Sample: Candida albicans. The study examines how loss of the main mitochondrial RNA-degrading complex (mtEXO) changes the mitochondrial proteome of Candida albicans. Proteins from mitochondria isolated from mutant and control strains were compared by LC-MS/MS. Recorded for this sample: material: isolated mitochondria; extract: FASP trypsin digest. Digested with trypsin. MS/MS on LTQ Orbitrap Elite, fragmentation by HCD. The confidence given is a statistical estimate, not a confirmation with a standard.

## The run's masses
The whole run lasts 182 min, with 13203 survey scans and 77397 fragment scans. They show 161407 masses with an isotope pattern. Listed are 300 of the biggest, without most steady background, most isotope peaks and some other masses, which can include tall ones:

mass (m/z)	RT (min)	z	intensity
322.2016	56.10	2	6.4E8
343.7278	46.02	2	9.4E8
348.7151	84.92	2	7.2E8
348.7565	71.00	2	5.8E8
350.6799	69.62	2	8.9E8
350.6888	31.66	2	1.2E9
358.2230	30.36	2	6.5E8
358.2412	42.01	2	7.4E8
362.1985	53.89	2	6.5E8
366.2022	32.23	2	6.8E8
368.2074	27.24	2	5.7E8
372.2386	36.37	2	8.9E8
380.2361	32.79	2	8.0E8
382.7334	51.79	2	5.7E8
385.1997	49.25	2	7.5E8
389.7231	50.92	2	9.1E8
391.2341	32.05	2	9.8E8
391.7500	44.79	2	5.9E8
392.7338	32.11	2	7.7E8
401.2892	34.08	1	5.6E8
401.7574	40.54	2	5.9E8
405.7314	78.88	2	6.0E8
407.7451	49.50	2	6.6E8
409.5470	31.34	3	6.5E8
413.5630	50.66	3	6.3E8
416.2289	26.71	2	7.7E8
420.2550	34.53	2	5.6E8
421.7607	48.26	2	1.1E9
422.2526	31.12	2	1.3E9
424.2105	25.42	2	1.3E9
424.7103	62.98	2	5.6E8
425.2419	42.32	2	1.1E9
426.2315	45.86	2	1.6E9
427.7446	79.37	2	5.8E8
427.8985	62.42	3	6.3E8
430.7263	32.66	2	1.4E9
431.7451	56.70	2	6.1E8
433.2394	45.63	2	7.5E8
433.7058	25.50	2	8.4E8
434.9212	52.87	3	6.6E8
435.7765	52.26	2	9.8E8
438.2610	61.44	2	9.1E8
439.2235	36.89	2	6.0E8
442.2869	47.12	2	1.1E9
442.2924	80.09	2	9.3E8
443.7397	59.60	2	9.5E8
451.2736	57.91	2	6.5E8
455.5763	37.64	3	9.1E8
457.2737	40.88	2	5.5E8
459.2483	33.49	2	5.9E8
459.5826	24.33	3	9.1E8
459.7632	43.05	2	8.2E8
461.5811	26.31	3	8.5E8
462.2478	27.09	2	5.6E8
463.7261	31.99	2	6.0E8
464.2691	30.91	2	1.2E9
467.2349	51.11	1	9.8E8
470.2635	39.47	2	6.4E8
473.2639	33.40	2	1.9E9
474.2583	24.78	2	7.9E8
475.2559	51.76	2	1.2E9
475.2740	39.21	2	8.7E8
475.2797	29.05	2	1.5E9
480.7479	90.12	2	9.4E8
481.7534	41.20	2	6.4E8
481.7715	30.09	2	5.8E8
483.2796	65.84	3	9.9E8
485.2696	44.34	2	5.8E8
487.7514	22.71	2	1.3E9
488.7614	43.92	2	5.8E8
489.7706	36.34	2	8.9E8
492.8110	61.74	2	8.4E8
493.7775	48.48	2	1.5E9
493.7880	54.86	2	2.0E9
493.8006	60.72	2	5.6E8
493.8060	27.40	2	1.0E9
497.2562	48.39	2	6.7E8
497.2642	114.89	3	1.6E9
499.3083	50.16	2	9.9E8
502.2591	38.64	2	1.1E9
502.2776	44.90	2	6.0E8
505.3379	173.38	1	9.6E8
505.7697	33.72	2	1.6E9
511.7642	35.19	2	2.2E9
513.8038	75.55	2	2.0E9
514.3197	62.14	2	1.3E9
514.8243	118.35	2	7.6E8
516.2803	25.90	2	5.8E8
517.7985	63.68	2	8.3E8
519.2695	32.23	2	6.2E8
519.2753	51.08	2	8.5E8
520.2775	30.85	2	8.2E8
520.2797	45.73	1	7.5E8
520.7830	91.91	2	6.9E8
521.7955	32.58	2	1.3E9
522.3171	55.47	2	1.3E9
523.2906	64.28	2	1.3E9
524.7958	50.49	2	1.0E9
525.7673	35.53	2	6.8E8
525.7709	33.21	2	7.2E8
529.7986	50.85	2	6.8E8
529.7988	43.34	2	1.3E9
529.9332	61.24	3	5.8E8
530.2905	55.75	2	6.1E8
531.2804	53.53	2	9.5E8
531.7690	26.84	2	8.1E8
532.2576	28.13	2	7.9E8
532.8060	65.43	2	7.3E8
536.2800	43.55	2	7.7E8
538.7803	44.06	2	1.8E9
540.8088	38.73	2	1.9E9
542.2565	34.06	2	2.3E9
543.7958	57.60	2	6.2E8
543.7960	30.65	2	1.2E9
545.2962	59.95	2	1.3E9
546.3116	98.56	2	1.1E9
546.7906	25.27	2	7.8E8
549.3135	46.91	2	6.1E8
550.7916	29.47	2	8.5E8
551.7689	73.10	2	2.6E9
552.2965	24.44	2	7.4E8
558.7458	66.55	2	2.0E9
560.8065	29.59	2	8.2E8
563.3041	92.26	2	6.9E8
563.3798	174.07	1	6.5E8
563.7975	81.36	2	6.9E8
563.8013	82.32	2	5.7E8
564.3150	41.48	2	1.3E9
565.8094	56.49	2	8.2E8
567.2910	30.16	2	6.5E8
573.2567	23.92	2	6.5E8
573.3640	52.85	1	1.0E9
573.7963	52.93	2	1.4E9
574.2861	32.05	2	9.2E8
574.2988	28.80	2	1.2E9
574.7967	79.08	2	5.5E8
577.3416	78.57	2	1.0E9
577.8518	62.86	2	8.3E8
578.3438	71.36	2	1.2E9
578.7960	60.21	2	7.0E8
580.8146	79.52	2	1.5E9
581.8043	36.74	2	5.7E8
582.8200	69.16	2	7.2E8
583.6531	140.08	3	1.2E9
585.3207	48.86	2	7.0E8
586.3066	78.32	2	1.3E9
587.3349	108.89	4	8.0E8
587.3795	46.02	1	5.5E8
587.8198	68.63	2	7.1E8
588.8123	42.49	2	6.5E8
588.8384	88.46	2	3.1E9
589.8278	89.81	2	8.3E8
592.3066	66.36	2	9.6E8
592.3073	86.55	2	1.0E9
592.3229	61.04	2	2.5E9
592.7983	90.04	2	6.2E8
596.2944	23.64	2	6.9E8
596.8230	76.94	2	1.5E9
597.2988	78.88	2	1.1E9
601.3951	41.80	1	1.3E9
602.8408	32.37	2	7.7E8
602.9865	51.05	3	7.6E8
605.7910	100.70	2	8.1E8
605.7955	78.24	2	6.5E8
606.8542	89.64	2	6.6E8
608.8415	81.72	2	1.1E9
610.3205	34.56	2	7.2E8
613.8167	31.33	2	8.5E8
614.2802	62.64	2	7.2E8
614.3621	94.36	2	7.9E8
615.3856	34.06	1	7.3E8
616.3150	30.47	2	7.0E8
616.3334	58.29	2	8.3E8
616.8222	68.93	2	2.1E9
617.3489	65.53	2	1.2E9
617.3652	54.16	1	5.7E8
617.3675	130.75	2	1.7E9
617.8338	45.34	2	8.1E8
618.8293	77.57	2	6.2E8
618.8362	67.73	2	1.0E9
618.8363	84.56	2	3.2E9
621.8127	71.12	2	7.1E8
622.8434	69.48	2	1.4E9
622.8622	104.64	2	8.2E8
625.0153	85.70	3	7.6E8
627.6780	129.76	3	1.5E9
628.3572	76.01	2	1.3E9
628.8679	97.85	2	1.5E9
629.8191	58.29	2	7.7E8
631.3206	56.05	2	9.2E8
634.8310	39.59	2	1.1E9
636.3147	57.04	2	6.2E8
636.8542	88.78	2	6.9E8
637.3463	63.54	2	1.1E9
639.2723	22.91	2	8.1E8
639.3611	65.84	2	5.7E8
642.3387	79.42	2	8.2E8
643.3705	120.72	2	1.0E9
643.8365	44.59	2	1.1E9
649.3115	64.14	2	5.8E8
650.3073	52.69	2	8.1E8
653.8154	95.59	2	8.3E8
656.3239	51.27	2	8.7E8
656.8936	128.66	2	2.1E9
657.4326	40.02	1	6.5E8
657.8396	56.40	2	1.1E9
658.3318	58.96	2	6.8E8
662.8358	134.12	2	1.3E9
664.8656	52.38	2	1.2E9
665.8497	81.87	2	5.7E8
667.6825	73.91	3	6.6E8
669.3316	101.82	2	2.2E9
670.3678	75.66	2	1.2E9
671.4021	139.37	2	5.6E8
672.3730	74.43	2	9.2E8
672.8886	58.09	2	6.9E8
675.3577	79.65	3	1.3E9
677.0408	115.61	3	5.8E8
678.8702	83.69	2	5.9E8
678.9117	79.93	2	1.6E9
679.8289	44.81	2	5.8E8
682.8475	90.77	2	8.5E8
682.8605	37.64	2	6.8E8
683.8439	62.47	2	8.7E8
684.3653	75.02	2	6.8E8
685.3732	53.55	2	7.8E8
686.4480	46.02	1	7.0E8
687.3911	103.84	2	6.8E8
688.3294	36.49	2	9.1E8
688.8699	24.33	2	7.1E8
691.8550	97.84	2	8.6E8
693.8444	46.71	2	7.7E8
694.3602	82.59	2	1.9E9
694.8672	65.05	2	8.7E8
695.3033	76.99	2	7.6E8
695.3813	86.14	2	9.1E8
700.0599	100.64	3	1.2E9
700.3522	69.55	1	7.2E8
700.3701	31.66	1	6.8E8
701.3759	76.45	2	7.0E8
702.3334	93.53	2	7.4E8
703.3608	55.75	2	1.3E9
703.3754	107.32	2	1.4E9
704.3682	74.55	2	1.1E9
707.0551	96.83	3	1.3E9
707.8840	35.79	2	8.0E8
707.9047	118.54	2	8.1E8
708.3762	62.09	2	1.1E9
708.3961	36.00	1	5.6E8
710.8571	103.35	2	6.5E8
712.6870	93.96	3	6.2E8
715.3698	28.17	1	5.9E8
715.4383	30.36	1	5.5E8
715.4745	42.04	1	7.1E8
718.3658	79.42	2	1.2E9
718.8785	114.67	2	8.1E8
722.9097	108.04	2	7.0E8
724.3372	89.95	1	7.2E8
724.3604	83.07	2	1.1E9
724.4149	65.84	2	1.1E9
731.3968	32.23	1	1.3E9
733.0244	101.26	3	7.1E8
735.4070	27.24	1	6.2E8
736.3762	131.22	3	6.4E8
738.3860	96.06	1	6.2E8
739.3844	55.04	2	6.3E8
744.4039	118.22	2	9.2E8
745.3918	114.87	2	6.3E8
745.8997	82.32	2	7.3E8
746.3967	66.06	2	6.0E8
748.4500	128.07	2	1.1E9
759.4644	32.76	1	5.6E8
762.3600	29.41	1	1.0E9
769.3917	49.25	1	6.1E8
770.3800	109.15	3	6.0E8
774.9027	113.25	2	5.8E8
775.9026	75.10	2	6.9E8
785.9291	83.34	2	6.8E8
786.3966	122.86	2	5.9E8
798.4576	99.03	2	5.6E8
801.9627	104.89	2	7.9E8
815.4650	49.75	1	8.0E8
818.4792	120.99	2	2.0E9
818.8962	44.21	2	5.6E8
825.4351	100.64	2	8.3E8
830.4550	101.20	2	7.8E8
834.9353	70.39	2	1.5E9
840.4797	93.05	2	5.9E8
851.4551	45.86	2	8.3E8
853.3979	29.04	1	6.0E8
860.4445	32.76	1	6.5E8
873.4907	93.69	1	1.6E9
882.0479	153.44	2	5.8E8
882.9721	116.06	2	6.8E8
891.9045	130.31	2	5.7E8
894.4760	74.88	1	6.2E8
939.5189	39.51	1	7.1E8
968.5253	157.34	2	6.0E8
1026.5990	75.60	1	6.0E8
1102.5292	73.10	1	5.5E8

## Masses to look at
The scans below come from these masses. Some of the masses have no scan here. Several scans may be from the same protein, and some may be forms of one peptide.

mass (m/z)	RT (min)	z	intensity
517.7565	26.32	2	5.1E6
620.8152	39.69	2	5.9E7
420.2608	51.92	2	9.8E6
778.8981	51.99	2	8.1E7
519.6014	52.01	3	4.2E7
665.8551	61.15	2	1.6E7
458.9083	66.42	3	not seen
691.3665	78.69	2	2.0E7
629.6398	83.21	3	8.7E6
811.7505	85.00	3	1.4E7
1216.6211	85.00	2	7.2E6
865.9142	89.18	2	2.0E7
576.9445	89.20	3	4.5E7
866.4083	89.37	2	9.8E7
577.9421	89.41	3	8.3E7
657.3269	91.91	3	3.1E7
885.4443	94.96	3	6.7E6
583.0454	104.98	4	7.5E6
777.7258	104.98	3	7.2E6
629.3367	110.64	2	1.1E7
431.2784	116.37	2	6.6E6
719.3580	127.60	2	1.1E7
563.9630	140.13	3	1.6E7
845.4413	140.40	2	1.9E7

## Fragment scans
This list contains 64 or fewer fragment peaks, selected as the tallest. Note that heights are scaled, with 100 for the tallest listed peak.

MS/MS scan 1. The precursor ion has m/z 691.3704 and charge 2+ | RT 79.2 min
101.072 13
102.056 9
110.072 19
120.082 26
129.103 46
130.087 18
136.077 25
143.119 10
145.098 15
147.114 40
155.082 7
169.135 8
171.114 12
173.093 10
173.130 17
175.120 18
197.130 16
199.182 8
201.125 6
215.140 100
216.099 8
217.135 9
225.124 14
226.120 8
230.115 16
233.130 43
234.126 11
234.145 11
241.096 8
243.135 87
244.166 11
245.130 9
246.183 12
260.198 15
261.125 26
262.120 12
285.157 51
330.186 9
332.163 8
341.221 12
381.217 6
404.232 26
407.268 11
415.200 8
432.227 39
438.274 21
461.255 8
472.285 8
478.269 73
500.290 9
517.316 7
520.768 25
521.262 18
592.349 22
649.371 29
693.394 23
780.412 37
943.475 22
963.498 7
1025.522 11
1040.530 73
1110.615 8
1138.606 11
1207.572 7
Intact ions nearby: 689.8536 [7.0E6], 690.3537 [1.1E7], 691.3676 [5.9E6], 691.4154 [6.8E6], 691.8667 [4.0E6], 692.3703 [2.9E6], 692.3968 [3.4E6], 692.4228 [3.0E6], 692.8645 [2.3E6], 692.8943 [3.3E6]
Candidate: ELVPYMGPGPPPK
Estimated probability: 90%
Also possible: nothing close
Protein: Tfs1p (TFS1, Q5A1M1)
Ions assigned:
y1	147.114
y2	244.166
y3	341.221
y4	438.274
y6	592.349
y7	649.371
y8	780.412
y9	943.475
y10	1040.530
y10 2+	520.768
b2	243.135
y1-H2O	129.103
y1-NH3	130.087
y5-NH3	478.269
b2-H2O	225.124
a1	102.056
a2	215.140
internal GP	155.082
internal VP-CO	169.135
internal VP	197.130
internal PY-CO	233.130
internal PY	261.125
imm Y	136.077

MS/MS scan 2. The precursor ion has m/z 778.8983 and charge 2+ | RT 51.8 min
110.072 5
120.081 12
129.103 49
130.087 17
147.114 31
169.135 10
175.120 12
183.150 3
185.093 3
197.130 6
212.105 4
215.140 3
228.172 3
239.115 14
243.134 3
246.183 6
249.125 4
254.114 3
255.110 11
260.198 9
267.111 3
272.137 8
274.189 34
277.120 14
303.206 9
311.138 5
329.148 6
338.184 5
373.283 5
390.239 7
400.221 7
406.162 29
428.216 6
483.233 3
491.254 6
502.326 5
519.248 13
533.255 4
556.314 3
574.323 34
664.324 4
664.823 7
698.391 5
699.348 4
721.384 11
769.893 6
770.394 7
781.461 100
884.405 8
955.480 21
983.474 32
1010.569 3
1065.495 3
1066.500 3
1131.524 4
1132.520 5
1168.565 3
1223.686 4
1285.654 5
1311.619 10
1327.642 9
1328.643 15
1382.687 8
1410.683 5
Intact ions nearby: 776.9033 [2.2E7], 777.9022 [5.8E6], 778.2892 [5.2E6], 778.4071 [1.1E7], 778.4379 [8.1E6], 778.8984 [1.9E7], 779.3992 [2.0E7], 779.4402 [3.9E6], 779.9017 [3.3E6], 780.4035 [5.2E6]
Candidate: DRPNWGTGVPSSGVK
Estimated probability: 99%
Also possible: nothing close
Protein: Tfs1p (TFS1, Q5A1M1)
Ions assigned:
y1	147.114
y2	246.183
y3	303.206
y4	390.239
y6	574.323
y13	1285.654
y14 2+	721.384
b2	272.137
b4	483.233
b8	884.405
b9	983.474
b13	1311.619
b14	1410.683
y1-H2O	129.103
y1-NH3	130.087
y2-H2O	228.172
y6-H2O	556.314
b2-NH3	255.110
a9	955.480
a14	1382.687
precursor-H2O 2+	769.893
internal PSSG	329.148
internal PSSGV	428.216
precursor-H2O 2+ 13C	770.394

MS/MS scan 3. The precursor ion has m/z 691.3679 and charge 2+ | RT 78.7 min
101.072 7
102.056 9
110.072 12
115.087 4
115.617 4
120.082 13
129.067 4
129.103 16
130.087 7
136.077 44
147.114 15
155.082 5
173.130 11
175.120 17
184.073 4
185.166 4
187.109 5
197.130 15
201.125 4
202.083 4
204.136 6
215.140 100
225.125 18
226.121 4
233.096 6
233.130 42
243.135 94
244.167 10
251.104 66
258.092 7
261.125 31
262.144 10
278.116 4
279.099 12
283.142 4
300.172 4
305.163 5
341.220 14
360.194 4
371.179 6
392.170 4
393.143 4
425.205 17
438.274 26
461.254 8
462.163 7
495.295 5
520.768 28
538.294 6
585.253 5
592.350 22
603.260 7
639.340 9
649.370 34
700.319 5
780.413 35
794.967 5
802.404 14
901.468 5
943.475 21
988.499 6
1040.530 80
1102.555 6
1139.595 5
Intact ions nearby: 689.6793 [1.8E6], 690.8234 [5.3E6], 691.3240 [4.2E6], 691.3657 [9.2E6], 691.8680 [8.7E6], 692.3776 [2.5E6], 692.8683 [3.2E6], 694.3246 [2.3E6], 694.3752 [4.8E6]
Same precursor as scan 1. The peaks in common include that scan's y3, y4, y6, y7, y8, y9, y10 and y10 2+.
Candidate: ELVPYMGPGPPPK
Estimated probability: 99%
Also possible: nothing close
Protein: Tfs1p (TFS1, Q5A1M1)
Ions assigned:
y1	147.114
y2	244.167
y3	341.220
y4	438.274
y5	495.295
y6	592.350
y7	649.370
y8	780.413
y9	943.475
y10	1040.530
y10 2+	520.768
y11	1139.595
b2	243.135
y1-H2O	129.103
y1-NH3	130.087
b2-H2O	225.125
a1	102.056
a2	215.140
internal GP	155.082
internal VP	197.130
internal PY-CO	233.130
internal PY	261.125
internal VPY	360.194
internal PYMGPG	603.260
imm Y	136.077
Probably mixed in: DYNSVYTIYDK (2+, m/z 690.82): b2 279.099, b3 393.143, y3 425.205, y4 538.294, y5 639.340, y6 802.404, y7 901.468, y8 988.499

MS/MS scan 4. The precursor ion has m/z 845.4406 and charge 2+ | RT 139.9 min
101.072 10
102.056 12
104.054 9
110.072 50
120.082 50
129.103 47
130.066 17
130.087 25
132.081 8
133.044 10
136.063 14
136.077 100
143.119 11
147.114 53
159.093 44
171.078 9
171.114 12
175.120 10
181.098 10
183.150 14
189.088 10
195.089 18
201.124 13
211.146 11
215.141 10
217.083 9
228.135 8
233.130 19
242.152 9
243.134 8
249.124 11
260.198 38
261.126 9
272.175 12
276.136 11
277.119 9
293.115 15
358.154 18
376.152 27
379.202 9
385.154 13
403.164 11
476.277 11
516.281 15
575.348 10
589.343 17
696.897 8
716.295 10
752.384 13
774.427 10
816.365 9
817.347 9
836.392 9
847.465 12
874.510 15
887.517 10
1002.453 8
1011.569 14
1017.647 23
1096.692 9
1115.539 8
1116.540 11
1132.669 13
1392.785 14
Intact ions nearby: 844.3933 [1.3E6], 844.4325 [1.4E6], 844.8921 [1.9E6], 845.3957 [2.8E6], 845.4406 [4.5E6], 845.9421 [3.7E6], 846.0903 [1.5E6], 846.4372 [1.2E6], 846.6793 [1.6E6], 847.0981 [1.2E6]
Candidate: WSEYLHWLVTDLK
Estimated probability: 99%
Also possible: nothing close
Protein: Tfs1p (TFS1, Q5A1M1)
Ions assigned:
y1	147.114
y2	260.198
y4	476.277
y5	575.348
y7	874.510
y8	1011.569
b3	403.164
b7	1002.453
b8	1115.539
y1-H2O	129.103
y1-NH3	130.087
b3-H2O	385.154
imm E	102.056
imm H	110.072
imm Y	136.077
imm W	159.093

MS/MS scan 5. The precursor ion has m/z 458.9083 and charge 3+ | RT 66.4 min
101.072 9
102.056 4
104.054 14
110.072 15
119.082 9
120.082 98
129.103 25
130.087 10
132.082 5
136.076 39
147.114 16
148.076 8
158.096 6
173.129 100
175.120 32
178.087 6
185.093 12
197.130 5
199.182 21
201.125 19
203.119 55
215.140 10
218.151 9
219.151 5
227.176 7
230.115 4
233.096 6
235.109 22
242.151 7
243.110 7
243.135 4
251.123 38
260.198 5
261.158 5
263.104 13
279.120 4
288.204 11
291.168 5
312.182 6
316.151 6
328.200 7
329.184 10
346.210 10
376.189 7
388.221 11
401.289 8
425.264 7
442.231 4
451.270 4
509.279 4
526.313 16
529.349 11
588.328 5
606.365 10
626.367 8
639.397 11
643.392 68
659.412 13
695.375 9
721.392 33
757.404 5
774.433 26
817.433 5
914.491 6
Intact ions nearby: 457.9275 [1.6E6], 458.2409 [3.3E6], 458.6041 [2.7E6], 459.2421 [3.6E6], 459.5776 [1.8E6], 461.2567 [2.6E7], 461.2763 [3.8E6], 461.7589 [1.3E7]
Candidate: TQDDYLLTIHR
Estimated probability: 90%
Also possible: nothing close
Protein: AB hydrolase-1 domain-containing protein (CAALFM_C200740CA, Q5AD17)
Ions assigned:
y1	175.120
y2	312.182
y3	425.264
y4	526.313
y5	639.397
b2	230.115
y1-NH3	158.096
imm Q	101.072
imm H	110.072
imm Y	136.076

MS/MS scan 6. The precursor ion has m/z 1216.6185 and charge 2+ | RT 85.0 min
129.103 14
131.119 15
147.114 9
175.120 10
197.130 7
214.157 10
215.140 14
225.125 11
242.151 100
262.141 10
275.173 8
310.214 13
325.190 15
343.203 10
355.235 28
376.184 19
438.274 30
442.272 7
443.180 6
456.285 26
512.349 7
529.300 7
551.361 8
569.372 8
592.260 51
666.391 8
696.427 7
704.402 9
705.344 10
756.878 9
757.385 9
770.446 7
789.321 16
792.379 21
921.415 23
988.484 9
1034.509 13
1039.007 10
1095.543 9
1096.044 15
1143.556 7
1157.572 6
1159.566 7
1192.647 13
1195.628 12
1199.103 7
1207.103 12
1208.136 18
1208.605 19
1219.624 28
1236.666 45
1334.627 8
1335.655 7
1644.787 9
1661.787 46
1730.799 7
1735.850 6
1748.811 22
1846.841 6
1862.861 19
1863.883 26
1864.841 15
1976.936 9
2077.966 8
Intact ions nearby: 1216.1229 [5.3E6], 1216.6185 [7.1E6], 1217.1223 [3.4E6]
Candidate: IQLTLNSPTEDGKIESISENDK picked at isotope +1
Estimated probability: 99%
Also possible: nothing close
Protein: Tfs1p (TFS1, Q5A1M1)
Ions assigned:
y1	147.114
y2	262.141
y3	376.184
y5	592.260
y6	705.344
y7	792.379
y8	921.415
y9	1034.509
y11	1219.624
y15	1661.787
y16	1748.811
y17	1862.861
y18 2+	988.484
y19 2+	1039.007
y20 2+	1095.543
y21 2+	1159.566
b2	242.151
b3	355.235
b4	456.285
b5	569.372
b7	770.446
y1-H2O	129.103
y15-NH3	1644.787
y16-H2O	1730.799
b2-NH3	225.125
b4-H2O	438.274
b5-H2O	551.361
b6-NH3	666.391
a2	214.157
precursor-H2O 2+	1207.103
internal LT-H2O	197.130
internal LT	215.140
internal LTLN	442.272
internal PTED	443.180
y20 2+ 13C	1096.044

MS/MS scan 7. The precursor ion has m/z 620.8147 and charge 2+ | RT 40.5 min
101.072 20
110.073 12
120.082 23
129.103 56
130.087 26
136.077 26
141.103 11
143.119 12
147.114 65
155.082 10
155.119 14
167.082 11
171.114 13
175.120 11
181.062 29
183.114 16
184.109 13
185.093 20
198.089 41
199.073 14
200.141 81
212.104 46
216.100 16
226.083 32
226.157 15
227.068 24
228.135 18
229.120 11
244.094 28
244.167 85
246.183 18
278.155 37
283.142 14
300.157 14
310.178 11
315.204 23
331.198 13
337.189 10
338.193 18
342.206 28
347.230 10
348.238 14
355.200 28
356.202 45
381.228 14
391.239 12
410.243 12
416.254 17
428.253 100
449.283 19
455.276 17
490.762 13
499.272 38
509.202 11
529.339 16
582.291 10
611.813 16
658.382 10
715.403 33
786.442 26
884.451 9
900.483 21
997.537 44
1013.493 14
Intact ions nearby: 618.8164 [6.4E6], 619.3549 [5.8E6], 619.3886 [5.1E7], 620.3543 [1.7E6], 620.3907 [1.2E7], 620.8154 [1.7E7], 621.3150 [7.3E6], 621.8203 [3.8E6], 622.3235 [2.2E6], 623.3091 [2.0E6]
Candidate: QDPNAGELTAPK
Estimated probability: 99%
Also possible: nothing close
Protein: Tfs1p (TFS1, Q5A1M1)
Ions assigned:
y1	147.114
y2	244.167
y3	315.204
y4	416.254
y5	529.339
y6	658.382
y7	715.403
y8	786.442
y9	900.483
y10	997.537
y10 2+	499.272
b2	244.094
y1-H2O	129.103
y1-NH3	130.087
y2-H2O	226.157
y10-NH3 2+	490.762
b2-H2O	226.083
b2-NH3	227.068
b5-NH3	509.202
a1	101.072
a2	216.100
precursor-H2O 2+	611.813
internal PNA	283.142
internal GEL	300.157
internal PNAGEL	582.291

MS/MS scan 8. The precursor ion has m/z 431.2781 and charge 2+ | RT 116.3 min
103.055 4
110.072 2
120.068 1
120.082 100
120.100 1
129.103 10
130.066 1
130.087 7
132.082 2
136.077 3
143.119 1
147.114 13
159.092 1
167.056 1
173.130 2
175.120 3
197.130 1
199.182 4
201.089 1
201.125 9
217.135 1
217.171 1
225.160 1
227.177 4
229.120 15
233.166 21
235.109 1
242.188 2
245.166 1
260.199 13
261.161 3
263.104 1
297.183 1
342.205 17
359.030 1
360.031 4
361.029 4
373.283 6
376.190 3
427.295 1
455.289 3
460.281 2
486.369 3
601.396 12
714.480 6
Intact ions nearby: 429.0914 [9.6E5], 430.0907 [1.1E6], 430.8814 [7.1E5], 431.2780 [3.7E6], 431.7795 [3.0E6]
Candidate: FLDILLK
Estimated probability: 99%
Also possible: nothing close
Protein: AB hydrolase-1 domain-containing protein (CAALFM_C200740CA, Q5AD17)
Ions assigned:
y1	147.114
y2	260.199
y3	373.283
y4	486.369
y5	601.396
y6	714.480
b2	261.161
b3	376.190
y1-H2O	129.103
y1-NH3	130.087
y2-H2O	242.188
a2	233.166
internal IL-CO	199.182
internal LD-CO	201.125
internal IL	227.177
internal LD	229.120
internal LDI	342.205
internal LDIL	455.289
imm F	120.082

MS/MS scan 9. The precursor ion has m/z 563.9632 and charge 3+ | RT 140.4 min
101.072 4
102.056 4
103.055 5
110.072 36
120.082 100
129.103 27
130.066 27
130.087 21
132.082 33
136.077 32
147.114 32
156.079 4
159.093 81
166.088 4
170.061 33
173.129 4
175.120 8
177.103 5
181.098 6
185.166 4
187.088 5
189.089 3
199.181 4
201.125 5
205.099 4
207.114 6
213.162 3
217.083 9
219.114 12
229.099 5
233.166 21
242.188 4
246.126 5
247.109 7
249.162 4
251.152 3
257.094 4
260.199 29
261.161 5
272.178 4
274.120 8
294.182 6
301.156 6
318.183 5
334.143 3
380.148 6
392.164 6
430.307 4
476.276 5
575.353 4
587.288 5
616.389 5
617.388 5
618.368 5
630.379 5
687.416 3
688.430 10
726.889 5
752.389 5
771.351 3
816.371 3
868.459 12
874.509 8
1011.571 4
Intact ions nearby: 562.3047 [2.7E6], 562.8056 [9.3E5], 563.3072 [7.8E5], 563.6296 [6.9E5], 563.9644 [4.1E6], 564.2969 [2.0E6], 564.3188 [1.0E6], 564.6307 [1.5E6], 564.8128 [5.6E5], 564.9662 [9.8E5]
Same neutral mass as scan 4, at another charge. Recurring here: scan 4's y1, y2, y4, y7 and y8.
Candidate: WSEYLHWLVTDLK
Estimated probability: 99%
Also possible: nothing close
Protein: Tfs1p (TFS1, Q5A1M1)
Ions assigned:
y1	147.114
y2	260.199
y4	476.276
y6	688.430
y7	874.509
y8	1011.571
b2	274.120
b6	816.371
y1-H2O	129.103
y1-NH3	130.087
y2-H2O	242.188
a2	246.126
internal SEY	380.148
imm E	102.056
imm H	110.072
imm Y	136.077
imm W	159.093

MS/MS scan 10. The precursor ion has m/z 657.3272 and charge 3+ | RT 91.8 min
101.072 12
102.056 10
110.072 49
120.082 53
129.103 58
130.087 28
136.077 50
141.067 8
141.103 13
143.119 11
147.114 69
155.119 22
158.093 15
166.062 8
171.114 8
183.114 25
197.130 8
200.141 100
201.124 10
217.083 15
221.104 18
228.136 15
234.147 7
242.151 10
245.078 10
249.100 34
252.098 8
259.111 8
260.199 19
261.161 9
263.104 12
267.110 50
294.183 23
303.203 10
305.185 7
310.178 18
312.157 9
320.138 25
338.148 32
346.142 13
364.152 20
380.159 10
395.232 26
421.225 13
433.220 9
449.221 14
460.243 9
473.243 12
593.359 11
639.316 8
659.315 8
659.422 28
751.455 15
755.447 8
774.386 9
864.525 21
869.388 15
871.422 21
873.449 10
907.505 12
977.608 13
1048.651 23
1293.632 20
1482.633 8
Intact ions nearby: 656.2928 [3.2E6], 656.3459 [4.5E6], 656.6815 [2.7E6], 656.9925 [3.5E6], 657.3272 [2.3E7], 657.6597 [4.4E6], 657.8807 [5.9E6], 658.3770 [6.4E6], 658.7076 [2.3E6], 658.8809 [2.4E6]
Candidate: not identified

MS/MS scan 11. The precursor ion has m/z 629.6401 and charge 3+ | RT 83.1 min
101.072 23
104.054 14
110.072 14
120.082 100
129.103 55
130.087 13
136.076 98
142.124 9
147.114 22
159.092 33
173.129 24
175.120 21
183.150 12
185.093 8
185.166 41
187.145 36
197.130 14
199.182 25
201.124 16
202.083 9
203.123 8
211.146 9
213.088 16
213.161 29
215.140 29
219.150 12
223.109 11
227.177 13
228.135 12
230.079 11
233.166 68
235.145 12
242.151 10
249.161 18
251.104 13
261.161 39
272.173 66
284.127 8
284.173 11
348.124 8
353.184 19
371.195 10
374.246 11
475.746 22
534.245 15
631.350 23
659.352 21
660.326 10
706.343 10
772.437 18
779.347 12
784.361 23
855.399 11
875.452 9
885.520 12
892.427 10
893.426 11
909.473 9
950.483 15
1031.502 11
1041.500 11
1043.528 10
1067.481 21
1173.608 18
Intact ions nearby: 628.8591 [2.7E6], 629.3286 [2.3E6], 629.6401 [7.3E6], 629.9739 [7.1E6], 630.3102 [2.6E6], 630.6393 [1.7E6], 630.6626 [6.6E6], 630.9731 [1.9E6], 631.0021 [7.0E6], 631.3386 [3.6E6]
Candidate: FILVMTDPDAPSNSDHK
Estimated probability: 90%
Also possible: nothing close
Protein: Tfs1p (TFS1, Q5A1M1)
Ions assigned:
y1	147.114
y2	284.173
y7	784.361
y8	855.399
y10	1067.481
y10 2+	534.245
b2	261.161
b3	374.246
y1-H2O	129.103
y1-NH3	130.087
a2	233.166
internal PDA	284.127
internal MTD	348.124
imm M	104.054
imm H	110.072
imm F	120.082

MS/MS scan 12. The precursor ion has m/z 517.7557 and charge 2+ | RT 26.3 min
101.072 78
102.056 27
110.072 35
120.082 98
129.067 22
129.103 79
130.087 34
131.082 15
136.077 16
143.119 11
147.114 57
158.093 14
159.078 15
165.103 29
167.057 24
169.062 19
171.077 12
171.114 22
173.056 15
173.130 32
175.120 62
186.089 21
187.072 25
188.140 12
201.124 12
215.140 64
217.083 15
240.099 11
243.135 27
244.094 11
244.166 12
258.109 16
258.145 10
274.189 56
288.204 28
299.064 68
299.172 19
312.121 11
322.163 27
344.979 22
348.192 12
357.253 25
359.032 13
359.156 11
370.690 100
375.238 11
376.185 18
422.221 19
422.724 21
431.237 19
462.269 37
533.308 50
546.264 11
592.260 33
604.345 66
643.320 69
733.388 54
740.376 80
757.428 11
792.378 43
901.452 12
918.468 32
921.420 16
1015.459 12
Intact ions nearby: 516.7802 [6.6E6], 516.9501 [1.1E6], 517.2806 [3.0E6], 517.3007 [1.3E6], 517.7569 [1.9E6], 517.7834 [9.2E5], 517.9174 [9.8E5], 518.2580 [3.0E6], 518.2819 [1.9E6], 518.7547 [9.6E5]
Candidate: IESISENDK
Estimated probability: 99%
Also possible: nothing close
Protein: Tfs1p (TFS1, Q5A1M1)
Ions assigned:
y1	147.114
y3	376.185
y5	592.260
y7	792.378
y8	921.420
b2	243.135
y1-H2O	129.103
y1-NH3	130.087
y3-NH3	359.156
a2	215.140
imm E	102.056
Probably mixed in: LGQEAASTVR (2+, m/z 516.28): b2 171.114, y1 175.120, y2 274.189, b3 299.172, y3 375.238, y4 462.269, y5 533.308, y6 604.345, y7 733.388, y9 918.468

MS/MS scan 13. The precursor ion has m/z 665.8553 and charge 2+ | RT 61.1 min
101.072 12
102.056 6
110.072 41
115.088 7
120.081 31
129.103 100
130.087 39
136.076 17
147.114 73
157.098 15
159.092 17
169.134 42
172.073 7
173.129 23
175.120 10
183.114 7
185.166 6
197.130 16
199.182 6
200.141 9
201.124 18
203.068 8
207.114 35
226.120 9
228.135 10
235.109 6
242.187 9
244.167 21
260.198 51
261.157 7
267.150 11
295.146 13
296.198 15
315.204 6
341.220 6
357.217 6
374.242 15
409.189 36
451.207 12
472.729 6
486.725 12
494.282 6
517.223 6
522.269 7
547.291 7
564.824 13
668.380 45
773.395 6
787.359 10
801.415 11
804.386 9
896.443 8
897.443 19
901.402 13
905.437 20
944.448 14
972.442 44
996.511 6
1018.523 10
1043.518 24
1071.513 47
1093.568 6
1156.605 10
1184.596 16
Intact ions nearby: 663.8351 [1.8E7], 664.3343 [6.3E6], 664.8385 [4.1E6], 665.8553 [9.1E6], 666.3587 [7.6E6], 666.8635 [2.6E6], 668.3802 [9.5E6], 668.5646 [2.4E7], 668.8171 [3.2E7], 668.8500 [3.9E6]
Candidate: KIDINDEENIK
Estimated probability: 50%
Also possible: nothing close
Protein: AB hydrolase-1 domain-containing protein (CAALFM_C200740CA, Q5AD17), if the peptide is right
Ions assigned:
y1	147.114
y2	260.198
y3	374.242
b2	242.187
b3	357.217
b10	1184.596
y1-H2O	129.103
y1-NH3	130.087
imm E	102.056

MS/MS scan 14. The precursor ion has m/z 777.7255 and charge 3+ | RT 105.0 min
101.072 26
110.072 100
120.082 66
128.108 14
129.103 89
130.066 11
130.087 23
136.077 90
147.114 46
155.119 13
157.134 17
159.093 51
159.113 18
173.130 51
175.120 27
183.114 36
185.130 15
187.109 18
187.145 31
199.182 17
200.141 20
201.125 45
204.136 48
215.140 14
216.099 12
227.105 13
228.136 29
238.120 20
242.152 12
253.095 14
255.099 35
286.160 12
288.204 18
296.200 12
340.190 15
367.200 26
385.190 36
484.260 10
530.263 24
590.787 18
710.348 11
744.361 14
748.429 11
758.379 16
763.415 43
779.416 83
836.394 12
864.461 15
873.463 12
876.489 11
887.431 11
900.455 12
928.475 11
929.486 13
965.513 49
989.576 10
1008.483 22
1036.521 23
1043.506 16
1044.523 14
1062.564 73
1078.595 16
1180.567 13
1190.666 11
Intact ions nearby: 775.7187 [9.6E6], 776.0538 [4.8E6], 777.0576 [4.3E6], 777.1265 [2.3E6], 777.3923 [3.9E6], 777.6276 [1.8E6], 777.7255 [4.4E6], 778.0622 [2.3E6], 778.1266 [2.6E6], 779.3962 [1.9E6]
Candidate: VTIGNAHDDLIHDAVLDYYGK picked at isotope +2
Estimated probability: 99%
Also possible: nothing close
Protein: Protein transport protein SEC13 (SEC13, Q5AEF2)
Ions assigned:
y1	147.114
y2	204.136
y3	367.200
y4	530.263
y6	758.379
y8	928.475
y9	1043.506
y10	1180.567
y10 2+	590.787
y15 2+	887.431
y18 2+	1008.483
y19 3+	710.348
b2	201.125
b10	1036.521
b17 2+	900.455
y1-H2O	129.103
y1-NH3	130.087
y2-NH3	187.109
b2-H2O	183.114
b3-H2O	296.200
a2	173.130
imm H	110.072
imm Y	136.077
y8 13C	929.486

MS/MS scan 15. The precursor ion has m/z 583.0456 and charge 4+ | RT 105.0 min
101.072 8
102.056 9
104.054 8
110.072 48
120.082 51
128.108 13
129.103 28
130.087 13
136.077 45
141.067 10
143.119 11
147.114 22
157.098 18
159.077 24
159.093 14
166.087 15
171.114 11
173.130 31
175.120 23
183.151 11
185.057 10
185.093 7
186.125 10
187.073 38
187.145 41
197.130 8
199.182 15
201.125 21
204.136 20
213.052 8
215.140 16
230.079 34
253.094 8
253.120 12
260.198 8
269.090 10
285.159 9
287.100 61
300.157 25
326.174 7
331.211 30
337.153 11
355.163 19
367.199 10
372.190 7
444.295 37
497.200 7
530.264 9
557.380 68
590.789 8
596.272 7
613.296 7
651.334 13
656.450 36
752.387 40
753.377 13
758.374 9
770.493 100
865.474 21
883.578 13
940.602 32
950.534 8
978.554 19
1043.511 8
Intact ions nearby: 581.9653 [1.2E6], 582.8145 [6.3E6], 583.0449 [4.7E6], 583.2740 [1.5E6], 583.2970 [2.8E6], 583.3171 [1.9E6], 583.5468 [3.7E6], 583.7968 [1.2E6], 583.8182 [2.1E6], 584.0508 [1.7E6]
Candidate: VTIGNAHDDLIHDAVLDYYGK
Estimated probability: 90%
Also possible: nothing close
Protein: Protein transport protein SEC13 (SEC13, Q5AEF2)
Ions assigned:
y1	147.114
y2	204.136
y3	367.199
y4	530.264
y6	758.374
y9	1043.511
y10 2+	590.789
b2	201.125
y1-H2O	129.103
y1-NH3	130.087
y2-H2O	186.125
y13-H2O 2+	752.387
a2	173.130
internal IGN	285.159
imm H	110.072
imm Y	136.077

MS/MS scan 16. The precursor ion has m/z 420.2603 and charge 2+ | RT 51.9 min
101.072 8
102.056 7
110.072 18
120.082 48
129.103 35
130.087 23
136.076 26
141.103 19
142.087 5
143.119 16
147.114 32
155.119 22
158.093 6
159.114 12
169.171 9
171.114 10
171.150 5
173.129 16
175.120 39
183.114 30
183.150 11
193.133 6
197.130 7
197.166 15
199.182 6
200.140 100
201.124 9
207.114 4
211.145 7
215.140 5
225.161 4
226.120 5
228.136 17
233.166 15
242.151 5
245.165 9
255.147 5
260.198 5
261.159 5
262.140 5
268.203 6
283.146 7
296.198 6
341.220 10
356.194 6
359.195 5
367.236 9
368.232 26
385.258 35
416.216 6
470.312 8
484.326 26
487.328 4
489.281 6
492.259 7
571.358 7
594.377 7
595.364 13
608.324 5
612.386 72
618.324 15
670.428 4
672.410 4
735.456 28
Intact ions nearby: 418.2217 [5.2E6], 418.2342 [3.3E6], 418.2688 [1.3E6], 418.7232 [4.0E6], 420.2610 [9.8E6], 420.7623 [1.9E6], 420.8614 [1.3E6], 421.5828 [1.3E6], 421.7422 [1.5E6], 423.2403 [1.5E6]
Candidate: NIQVPIR
Estimated probability: 99%
Also possible: nothing close
Protein: AB hydrolase-1 domain-containing protein (CAALFM_C200740CA, Q5AD17)
Ions assigned:
y1	175.120
y3	385.258
y4	484.326
y5	612.386
b2	228.136
b3	356.194
y1-NH3	158.093
y3-NH3	368.232
y5-NH3	595.364
a2	200.140
internal IQV	341.220
imm Q	101.072

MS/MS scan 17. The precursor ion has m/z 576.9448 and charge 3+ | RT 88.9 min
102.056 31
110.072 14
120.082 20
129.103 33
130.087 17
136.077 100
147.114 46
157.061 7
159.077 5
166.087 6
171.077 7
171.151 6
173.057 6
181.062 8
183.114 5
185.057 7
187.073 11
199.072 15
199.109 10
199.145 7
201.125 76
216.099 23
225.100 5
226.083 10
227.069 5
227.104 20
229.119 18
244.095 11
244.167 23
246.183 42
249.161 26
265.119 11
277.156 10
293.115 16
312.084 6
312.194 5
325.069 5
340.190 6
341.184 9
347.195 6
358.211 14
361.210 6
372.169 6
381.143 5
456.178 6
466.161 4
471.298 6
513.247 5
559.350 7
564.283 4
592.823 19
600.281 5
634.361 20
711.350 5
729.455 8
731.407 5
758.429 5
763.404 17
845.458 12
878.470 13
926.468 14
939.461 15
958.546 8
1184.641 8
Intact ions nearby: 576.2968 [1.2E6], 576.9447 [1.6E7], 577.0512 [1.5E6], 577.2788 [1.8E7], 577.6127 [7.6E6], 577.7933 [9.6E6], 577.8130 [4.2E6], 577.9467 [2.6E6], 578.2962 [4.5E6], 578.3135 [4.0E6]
Candidate: NEDGEPEISHFIDVK
Estimated probability: 99%
Also possible: nothing close
Protein: Tfs1p (TFS1, Q5A1M1)
Ions assigned:
y1	147.114
y2	246.183
y3	361.210
y6	758.429
y7	845.458
y8	958.546
y10	1184.641
y10 2+	592.823
b2	244.095
y1-H2O	129.103
y1-NH3	130.087
b2-H2O	226.083
b2-NH3	227.069
a2	216.099
internal PEI	340.190
internal SHF	372.169
internal HFID	513.247
internal PEISH	564.283
internal PEISHF	711.350
imm E	102.056
imm H	110.072
imm F	120.082
Probably mixed in: DLYEYINPK (2+, m/z 577.79): b2 229.119, y2 244.167, y3 358.211, y4 471.298, y5 634.361, y6 763.404, y7 926.468

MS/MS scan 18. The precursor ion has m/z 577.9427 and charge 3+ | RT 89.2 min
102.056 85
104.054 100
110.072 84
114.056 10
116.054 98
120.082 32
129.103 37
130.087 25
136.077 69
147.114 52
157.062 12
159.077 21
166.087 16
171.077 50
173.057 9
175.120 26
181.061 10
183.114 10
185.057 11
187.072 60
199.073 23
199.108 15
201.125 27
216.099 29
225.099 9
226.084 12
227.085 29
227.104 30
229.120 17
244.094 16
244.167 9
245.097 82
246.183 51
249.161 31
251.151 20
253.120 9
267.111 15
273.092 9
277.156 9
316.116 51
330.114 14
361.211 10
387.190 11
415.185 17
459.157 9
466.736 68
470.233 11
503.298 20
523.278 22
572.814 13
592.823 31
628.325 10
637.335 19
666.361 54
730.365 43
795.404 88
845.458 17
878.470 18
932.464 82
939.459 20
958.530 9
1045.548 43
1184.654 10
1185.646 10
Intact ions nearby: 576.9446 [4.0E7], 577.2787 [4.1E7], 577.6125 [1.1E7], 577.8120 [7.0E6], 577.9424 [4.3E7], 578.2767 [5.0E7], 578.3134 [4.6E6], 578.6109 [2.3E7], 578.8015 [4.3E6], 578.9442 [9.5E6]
Candidate: NEDGEPEISHFIDVK picked at isotope +3
Estimated probability: 80%
Also possible: N[+0.9840]EDGEPEISHFIDVK picked at isotope +2 - 10%
The 1 Da shift has two readings: isotope or deamidation.
Protein: Tfs1p (TFS1, Q5A1M1)
Ions assigned for the leading candidate:
y1	147.114
y2	246.183
y3	361.211
y7	845.458
y10 2+	592.823
b2	244.094
y1-H2O	129.103
y1-NH3	130.087
b2-H2O	226.084
a2	216.099
imm E	102.056
imm H	110.072
imm F	120.082

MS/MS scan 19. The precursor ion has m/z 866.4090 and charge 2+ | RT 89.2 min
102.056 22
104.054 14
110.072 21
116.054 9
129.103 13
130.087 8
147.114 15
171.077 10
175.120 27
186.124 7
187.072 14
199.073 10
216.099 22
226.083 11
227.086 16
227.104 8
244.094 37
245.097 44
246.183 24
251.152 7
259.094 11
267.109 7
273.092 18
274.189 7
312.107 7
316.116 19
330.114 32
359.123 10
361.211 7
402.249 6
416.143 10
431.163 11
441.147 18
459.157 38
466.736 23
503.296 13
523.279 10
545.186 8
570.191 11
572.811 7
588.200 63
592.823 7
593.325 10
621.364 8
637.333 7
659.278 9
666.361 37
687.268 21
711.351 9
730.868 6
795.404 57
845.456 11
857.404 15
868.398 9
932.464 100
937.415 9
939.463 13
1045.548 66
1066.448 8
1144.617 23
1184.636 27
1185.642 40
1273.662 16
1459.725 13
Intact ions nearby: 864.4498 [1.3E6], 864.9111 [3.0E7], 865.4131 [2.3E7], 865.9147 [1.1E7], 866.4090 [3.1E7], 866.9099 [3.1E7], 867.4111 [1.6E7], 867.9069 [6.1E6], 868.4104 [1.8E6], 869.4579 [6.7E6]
Candidate: NEDGEPEISHFIDVK picked at isotope +3
Estimated probability: 90%
Also possible: nothing close
Protein: Tfs1p (TFS1, Q5A1M1)
Ions assigned:
y1	147.114
y2	246.183
y3	361.211
y5	621.364
y7	845.456
y10	1184.636
y10 2+	592.823
b2	244.094
b3	359.123
b4	416.143
b5	545.186
y1-H2O	129.103
y1-NH3	130.087
b2-H2O	226.083
a2	216.099
imm E	102.056
imm H	110.072
y10 2+ 13C	593.325
y10 13C	1185.642

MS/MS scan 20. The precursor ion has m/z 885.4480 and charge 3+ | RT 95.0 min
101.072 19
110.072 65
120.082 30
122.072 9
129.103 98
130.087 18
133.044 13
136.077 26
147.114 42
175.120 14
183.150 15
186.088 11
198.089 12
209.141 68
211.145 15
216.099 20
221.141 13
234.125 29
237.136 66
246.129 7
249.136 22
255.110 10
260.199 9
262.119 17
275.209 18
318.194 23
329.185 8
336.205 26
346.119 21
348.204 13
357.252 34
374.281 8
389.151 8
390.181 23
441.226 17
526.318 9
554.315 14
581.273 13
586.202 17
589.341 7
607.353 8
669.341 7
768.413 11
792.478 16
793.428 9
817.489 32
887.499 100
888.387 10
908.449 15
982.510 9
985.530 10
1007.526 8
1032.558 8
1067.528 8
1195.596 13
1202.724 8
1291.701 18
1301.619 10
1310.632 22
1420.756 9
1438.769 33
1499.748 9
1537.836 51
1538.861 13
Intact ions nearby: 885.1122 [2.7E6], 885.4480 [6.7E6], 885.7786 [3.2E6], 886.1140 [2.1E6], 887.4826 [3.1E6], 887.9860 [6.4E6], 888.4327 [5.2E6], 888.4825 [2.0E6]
Candidate: NFQMYHDSNSNLSGLKPISYPLK picked at isotope +1
Estimated probability: 90%
Also possible: nothing close
Protein: AB hydrolase-1 domain-containing protein (CAALFM_C200740CA, Q5AD17)
Ions assigned:
y1	147.114
y2	260.199
y3	357.252
y5	607.353
y7	817.489
y11	1202.724
y18 2+	985.530
b2	262.119
b3	390.181
y1-H2O	129.103
y1-NH3	130.087
y5-H2O	589.341
a2	234.125
imm Q	101.072
imm H	110.072
imm F	120.082
imm Y	136.077

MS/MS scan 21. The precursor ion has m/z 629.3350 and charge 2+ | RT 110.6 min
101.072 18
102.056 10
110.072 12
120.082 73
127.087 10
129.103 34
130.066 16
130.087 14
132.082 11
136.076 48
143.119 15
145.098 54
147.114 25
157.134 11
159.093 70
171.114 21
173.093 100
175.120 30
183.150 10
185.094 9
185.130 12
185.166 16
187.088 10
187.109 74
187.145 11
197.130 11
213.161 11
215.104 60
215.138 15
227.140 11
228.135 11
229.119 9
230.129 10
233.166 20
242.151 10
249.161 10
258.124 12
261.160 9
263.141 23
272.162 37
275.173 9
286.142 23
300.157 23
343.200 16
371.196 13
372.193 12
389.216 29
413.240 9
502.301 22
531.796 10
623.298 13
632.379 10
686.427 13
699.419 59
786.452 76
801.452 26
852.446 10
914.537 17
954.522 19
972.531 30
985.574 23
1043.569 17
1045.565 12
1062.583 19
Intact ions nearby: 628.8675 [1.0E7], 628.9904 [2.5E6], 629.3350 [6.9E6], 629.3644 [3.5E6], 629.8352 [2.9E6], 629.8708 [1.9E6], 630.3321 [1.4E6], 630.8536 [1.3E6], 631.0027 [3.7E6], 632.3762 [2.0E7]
Candidate: DVAWSPSNLIR
Estimated probability: 99%
Also possible: nothing close
Protein: Protein transport protein SEC13 (SEC13, Q5AEF2)
Ions assigned:
y1	175.120
y6	699.419
y7	786.452
y8	972.531
y9	1043.569
b2	215.104
b3	286.142
y8-H2O	954.522
a2	187.109
imm W	159.093
Probably mixed in: TAVALDAILNQK (2+, m/z 628.87): y1 147.114, b2 173.093, b3 272.162, y2 275.173, b4 343.200, y3 389.216, y4 502.301, y6 686.427, y7 801.452, y8 914.537, y9 985.574

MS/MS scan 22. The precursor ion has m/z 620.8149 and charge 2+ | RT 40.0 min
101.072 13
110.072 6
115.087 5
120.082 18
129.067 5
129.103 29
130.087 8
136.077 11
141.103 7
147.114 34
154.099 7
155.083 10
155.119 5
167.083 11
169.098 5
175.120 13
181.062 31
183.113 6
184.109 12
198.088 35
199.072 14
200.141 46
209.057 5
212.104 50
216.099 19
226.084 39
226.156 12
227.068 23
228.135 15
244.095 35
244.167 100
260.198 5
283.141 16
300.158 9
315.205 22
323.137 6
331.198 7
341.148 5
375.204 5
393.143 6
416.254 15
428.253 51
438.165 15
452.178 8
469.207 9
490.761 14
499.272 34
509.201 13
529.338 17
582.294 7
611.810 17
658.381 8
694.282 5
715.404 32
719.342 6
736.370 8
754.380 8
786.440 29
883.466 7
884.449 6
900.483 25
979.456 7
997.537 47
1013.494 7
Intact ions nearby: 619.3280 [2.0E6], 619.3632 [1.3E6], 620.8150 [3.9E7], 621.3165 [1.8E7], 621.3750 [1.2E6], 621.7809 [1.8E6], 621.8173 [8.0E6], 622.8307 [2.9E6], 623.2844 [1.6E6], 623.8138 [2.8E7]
The same precursor as scan 7. Recurring here: scan 7's y4, y5, y6, y7, y8, y9, y10 and y10 2+.
Candidate: QDPNAGELTAPK
Estimated probability: 99%
Also possible: nothing close
Protein: Tfs1p (TFS1, Q5A1M1)
Ions assigned:
y1	147.114
y2	244.167
y3	315.205
y4	416.254
y5	529.338
y6	658.381
y7	715.404
y8	786.440
y9	900.483
y10	997.537
y10 2+	499.272
b2	244.095
b3	341.148
y1-H2O	129.103
y1-NH3	130.087
y2-H2O	226.156
y9-NH3	883.466
y10-NH3 2+	490.761
b2-H2O	226.084
b2-NH3	227.068
b3-H2O	323.137
b4-NH3	438.165
b5-NH3	509.201
b7-H2O	694.282
b10-H2O	979.456
a1	101.072
a2	216.099
precursor-H2O 2+	611.810
internal AG	129.067
internal AP-CO	141.103
internal AP	169.098
internal PN-CO	184.109
internal PN	212.104
internal PNA	283.141
internal GEL	300.158
internal PNAGE	469.207
internal PNAGEL	582.294

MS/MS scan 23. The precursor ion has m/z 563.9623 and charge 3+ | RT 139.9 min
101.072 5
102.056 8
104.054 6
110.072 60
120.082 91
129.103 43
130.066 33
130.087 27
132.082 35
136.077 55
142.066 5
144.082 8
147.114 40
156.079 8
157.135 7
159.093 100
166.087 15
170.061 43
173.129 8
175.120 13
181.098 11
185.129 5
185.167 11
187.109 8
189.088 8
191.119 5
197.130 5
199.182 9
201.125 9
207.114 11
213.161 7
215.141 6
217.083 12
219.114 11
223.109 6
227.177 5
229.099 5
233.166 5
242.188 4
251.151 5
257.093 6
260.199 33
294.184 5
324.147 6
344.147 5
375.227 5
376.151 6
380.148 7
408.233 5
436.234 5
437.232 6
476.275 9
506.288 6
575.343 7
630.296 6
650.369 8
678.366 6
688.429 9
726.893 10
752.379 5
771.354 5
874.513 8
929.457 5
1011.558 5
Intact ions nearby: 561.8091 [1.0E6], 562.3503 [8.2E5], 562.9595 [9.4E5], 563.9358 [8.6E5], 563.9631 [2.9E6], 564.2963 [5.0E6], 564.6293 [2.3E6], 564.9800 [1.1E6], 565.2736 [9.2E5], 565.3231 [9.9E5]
The same neutral mass as scan 4, in a different charge state and at about the same time. Recurring here: scan 4's y1, y2, y4, y5 and y7.
Candidate: WSEYLHWLVTDLK
Estimated probability: 99%
Also possible: nothing close
Protein: Tfs1p (TFS1, Q5A1M1)
Ions assigned:
y1	147.114
y2	260.199
y3	375.227
y4	476.275
y5	575.343
y6	688.429
y7	874.513
y8 2+	506.288
y1-H2O	129.103
y1-NH3	130.087
y2-H2O	242.188
internal SEY	380.148
internal LHW	437.232
imm E	102.056
imm H	110.072
imm Y	136.077
imm W	159.093

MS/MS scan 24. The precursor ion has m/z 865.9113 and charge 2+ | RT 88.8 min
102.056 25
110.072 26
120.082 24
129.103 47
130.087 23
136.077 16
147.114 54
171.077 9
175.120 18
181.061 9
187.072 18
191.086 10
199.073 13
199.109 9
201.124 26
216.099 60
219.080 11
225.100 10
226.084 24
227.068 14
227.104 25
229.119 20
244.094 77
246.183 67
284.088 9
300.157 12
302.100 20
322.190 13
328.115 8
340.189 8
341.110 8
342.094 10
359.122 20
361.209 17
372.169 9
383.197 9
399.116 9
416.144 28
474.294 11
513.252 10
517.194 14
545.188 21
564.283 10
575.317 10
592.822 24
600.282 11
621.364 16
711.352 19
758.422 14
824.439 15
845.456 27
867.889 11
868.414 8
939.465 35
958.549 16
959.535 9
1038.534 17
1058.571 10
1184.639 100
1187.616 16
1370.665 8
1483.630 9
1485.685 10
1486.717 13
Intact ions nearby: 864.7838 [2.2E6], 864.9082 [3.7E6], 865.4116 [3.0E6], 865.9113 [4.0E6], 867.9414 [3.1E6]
Candidate: NEDGEPEISHFIDVK picked at isotope +2
Estimated probability: 99%
Also possible: nothing close
Protein: Tfs1p (TFS1, Q5A1M1)
Ions assigned:
y1	147.114
y2	246.183
y3	361.209
y4	474.294
y5	621.364
y6	758.422
y7	845.456
y8	958.549
y10	1184.639
y10 2+	592.822
b2	244.094
b3	359.122
b4	416.144
b5	545.188
b13	1483.630
y1-H2O	129.103
y1-NH3	130.087
b2-H2O	226.084
b2-NH3	227.068
b3-H2O	341.110
b3-NH3	342.094
b4-NH3	399.116
a2	216.099
a5	517.194
internal GE	187.072
internal EP-CO	199.109
internal IS	201.124
internal SH	225.100
internal EP	227.104
internal ID	229.119
internal EDG-H2O	284.088
internal EDG	302.100
internal PEI	340.189
internal SHF	372.169
internal HFID	513.252
internal PEISH	564.283
internal PEISHF	711.352
imm E	102.056
imm H	110.072
imm F	120.082

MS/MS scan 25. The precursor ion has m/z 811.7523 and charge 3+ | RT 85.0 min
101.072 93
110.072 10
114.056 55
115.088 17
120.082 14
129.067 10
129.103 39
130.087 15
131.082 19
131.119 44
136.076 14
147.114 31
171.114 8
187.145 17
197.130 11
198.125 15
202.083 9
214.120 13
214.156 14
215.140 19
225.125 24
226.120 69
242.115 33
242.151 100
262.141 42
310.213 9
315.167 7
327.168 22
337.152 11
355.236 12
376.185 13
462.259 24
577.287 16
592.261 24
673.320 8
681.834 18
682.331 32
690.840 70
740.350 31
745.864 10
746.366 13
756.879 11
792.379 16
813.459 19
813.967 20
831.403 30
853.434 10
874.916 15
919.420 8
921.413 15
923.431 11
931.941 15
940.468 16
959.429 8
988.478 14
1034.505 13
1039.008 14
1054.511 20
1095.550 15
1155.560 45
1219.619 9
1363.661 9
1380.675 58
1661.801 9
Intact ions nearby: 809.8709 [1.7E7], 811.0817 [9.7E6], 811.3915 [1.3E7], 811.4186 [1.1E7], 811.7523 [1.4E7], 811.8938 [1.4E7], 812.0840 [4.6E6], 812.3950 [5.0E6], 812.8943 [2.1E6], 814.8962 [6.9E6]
Candidate: IQLTLNSPTEDGKIESISENDK picked at isotope +2
Estimated probability: 99%
Also possible: nothing close
Protein: Tfs1p (TFS1, Q5A1M1)
Ions assigned:
y1	147.114
y2	262.141
y3	376.185
y5	592.261
y7	792.379
y8	921.413
y9	1034.505
y11	1219.619
y15	1661.801
y15 2+	831.403
y16 2+	874.916
y17 2+	931.941
y18 2+	988.478
y19 2+	1039.008
y20 2+	1095.550
b2	242.151
b3	355.236
y1-H2O	129.103
y1-NH3	130.087
y17-NH3 2+	923.431
b2-NH3	225.125
a2	214.156
internal LNS	315.167
imm Q	101.072

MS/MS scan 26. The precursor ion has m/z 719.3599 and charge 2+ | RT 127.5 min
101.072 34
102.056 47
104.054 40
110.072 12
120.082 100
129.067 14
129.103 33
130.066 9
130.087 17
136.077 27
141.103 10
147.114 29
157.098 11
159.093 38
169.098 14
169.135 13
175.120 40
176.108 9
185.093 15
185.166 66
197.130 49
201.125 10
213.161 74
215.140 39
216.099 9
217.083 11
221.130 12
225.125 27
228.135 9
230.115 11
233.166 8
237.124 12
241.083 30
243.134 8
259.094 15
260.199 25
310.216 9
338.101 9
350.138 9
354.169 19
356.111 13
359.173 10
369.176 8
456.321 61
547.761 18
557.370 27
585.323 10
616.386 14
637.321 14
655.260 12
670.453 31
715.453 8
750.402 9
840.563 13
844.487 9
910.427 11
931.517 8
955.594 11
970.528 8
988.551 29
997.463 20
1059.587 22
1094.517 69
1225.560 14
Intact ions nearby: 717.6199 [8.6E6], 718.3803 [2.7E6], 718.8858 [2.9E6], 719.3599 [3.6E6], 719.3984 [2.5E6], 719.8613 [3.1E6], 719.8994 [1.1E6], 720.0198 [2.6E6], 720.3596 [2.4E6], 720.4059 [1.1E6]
Candidate: VLMPSC[+57.0215]IFWER
Estimated probability: 99%
Also possible: nothing close
Protein: AB hydrolase-1 domain-containing protein (CAALFM_C200740CA, Q5AD17)
Ions assigned:
y1	175.120
y5	750.402
y6	910.427
y7	997.463
y8	1094.517
y8 2+	547.761
y9	1225.560
b2	213.161
a2	185.166
imm E	102.056
imm M	104.054
imm F	120.082
imm W	159.093

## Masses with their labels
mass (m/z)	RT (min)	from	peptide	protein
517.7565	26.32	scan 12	IESISENDK	TFS1
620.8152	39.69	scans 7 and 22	QDPNAGELTAPK	TFS1
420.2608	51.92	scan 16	NIQVPIR	AB hydrolase-1 domain-containing protein (Q5AD17)
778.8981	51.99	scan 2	DRPNWGTGVPSSGVK	TFS1
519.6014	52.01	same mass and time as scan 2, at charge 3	DRPNWGTGVPSSGVK	TFS1
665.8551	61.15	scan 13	KIDINDEENIK (only a guess)	AB hydrolase-1 domain-containing protein (Q5AD17), if the peptide is right
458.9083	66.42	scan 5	TQDDYLLTIHR	AB hydrolase-1 domain-containing protein (Q5AD17)
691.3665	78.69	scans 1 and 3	ELVPYMGPGPPPK	TFS1
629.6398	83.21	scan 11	FILVMTDPDAPSNSDHK	TFS1
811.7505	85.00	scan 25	IQLTLNSPTEDGKIESISENDK picked at isotope +2	TFS1
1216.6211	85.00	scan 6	IQLTLNSPTEDGKIESISENDK picked at isotope +1	TFS1
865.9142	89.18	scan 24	NEDGEPEISHFIDVK picked at isotope +2	TFS1
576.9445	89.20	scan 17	NEDGEPEISHFIDVK	TFS1
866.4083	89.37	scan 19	NEDGEPEISHFIDVK picked at isotope +3	TFS1
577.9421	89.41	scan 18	NEDGEPEISHFIDVK picked at isotope +3 (uncertain)	TFS1
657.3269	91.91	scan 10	unlabelled	-
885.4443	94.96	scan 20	NFQMYHDSNSNLSGLKPISYPLK picked at isotope +1	AB hydrolase-1 domain-containing protein (Q5AD17)
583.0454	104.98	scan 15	VTIGNAHDDLIHDAVLDYYGK	SEC13
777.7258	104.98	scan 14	VTIGNAHDDLIHDAVLDYYGK picked at isotope +2	SEC13
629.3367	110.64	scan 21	DVAWSPSNLIR	SEC13
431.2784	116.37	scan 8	FLDILLK	AB hydrolase-1 domain-containing protein (Q5AD17)
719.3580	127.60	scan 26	VLMPSC[+57.0215]IFWER	AB hydrolase-1 domain-containing protein (Q5AD17)
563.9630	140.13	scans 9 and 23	WSEYLHWLVTDLK	TFS1
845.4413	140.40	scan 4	WSEYLHWLVTDLK	TFS1

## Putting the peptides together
- Scans 1, 2, 3, 4, 6, 7, 9, 11, 12, 17, 18, 19, 22, 23, 24 and 25: 8 peptides of Tfs1p (TFS1, Q5A1M1). These scans cover residues 108-159, 165-179, 183-195 and 208-234 of its 259 residues.
- Scans 5, 8, 16, 20 and 26: 5 peptides of AB hydrolase-1 domain-containing protein (CAALFM_C200740CA, Q5AD17). These scans cover residues 124-134, 279-285, 299-309 and 367-396 of its 540 residues. Scan 13 may belong here too.
- Scans 14, 15 and 21: 2 peptides of Protein transport protein SEC13 (SEC13, Q5AEF2). These scans cover residues 2-22 and 211-221 of its 298 residues.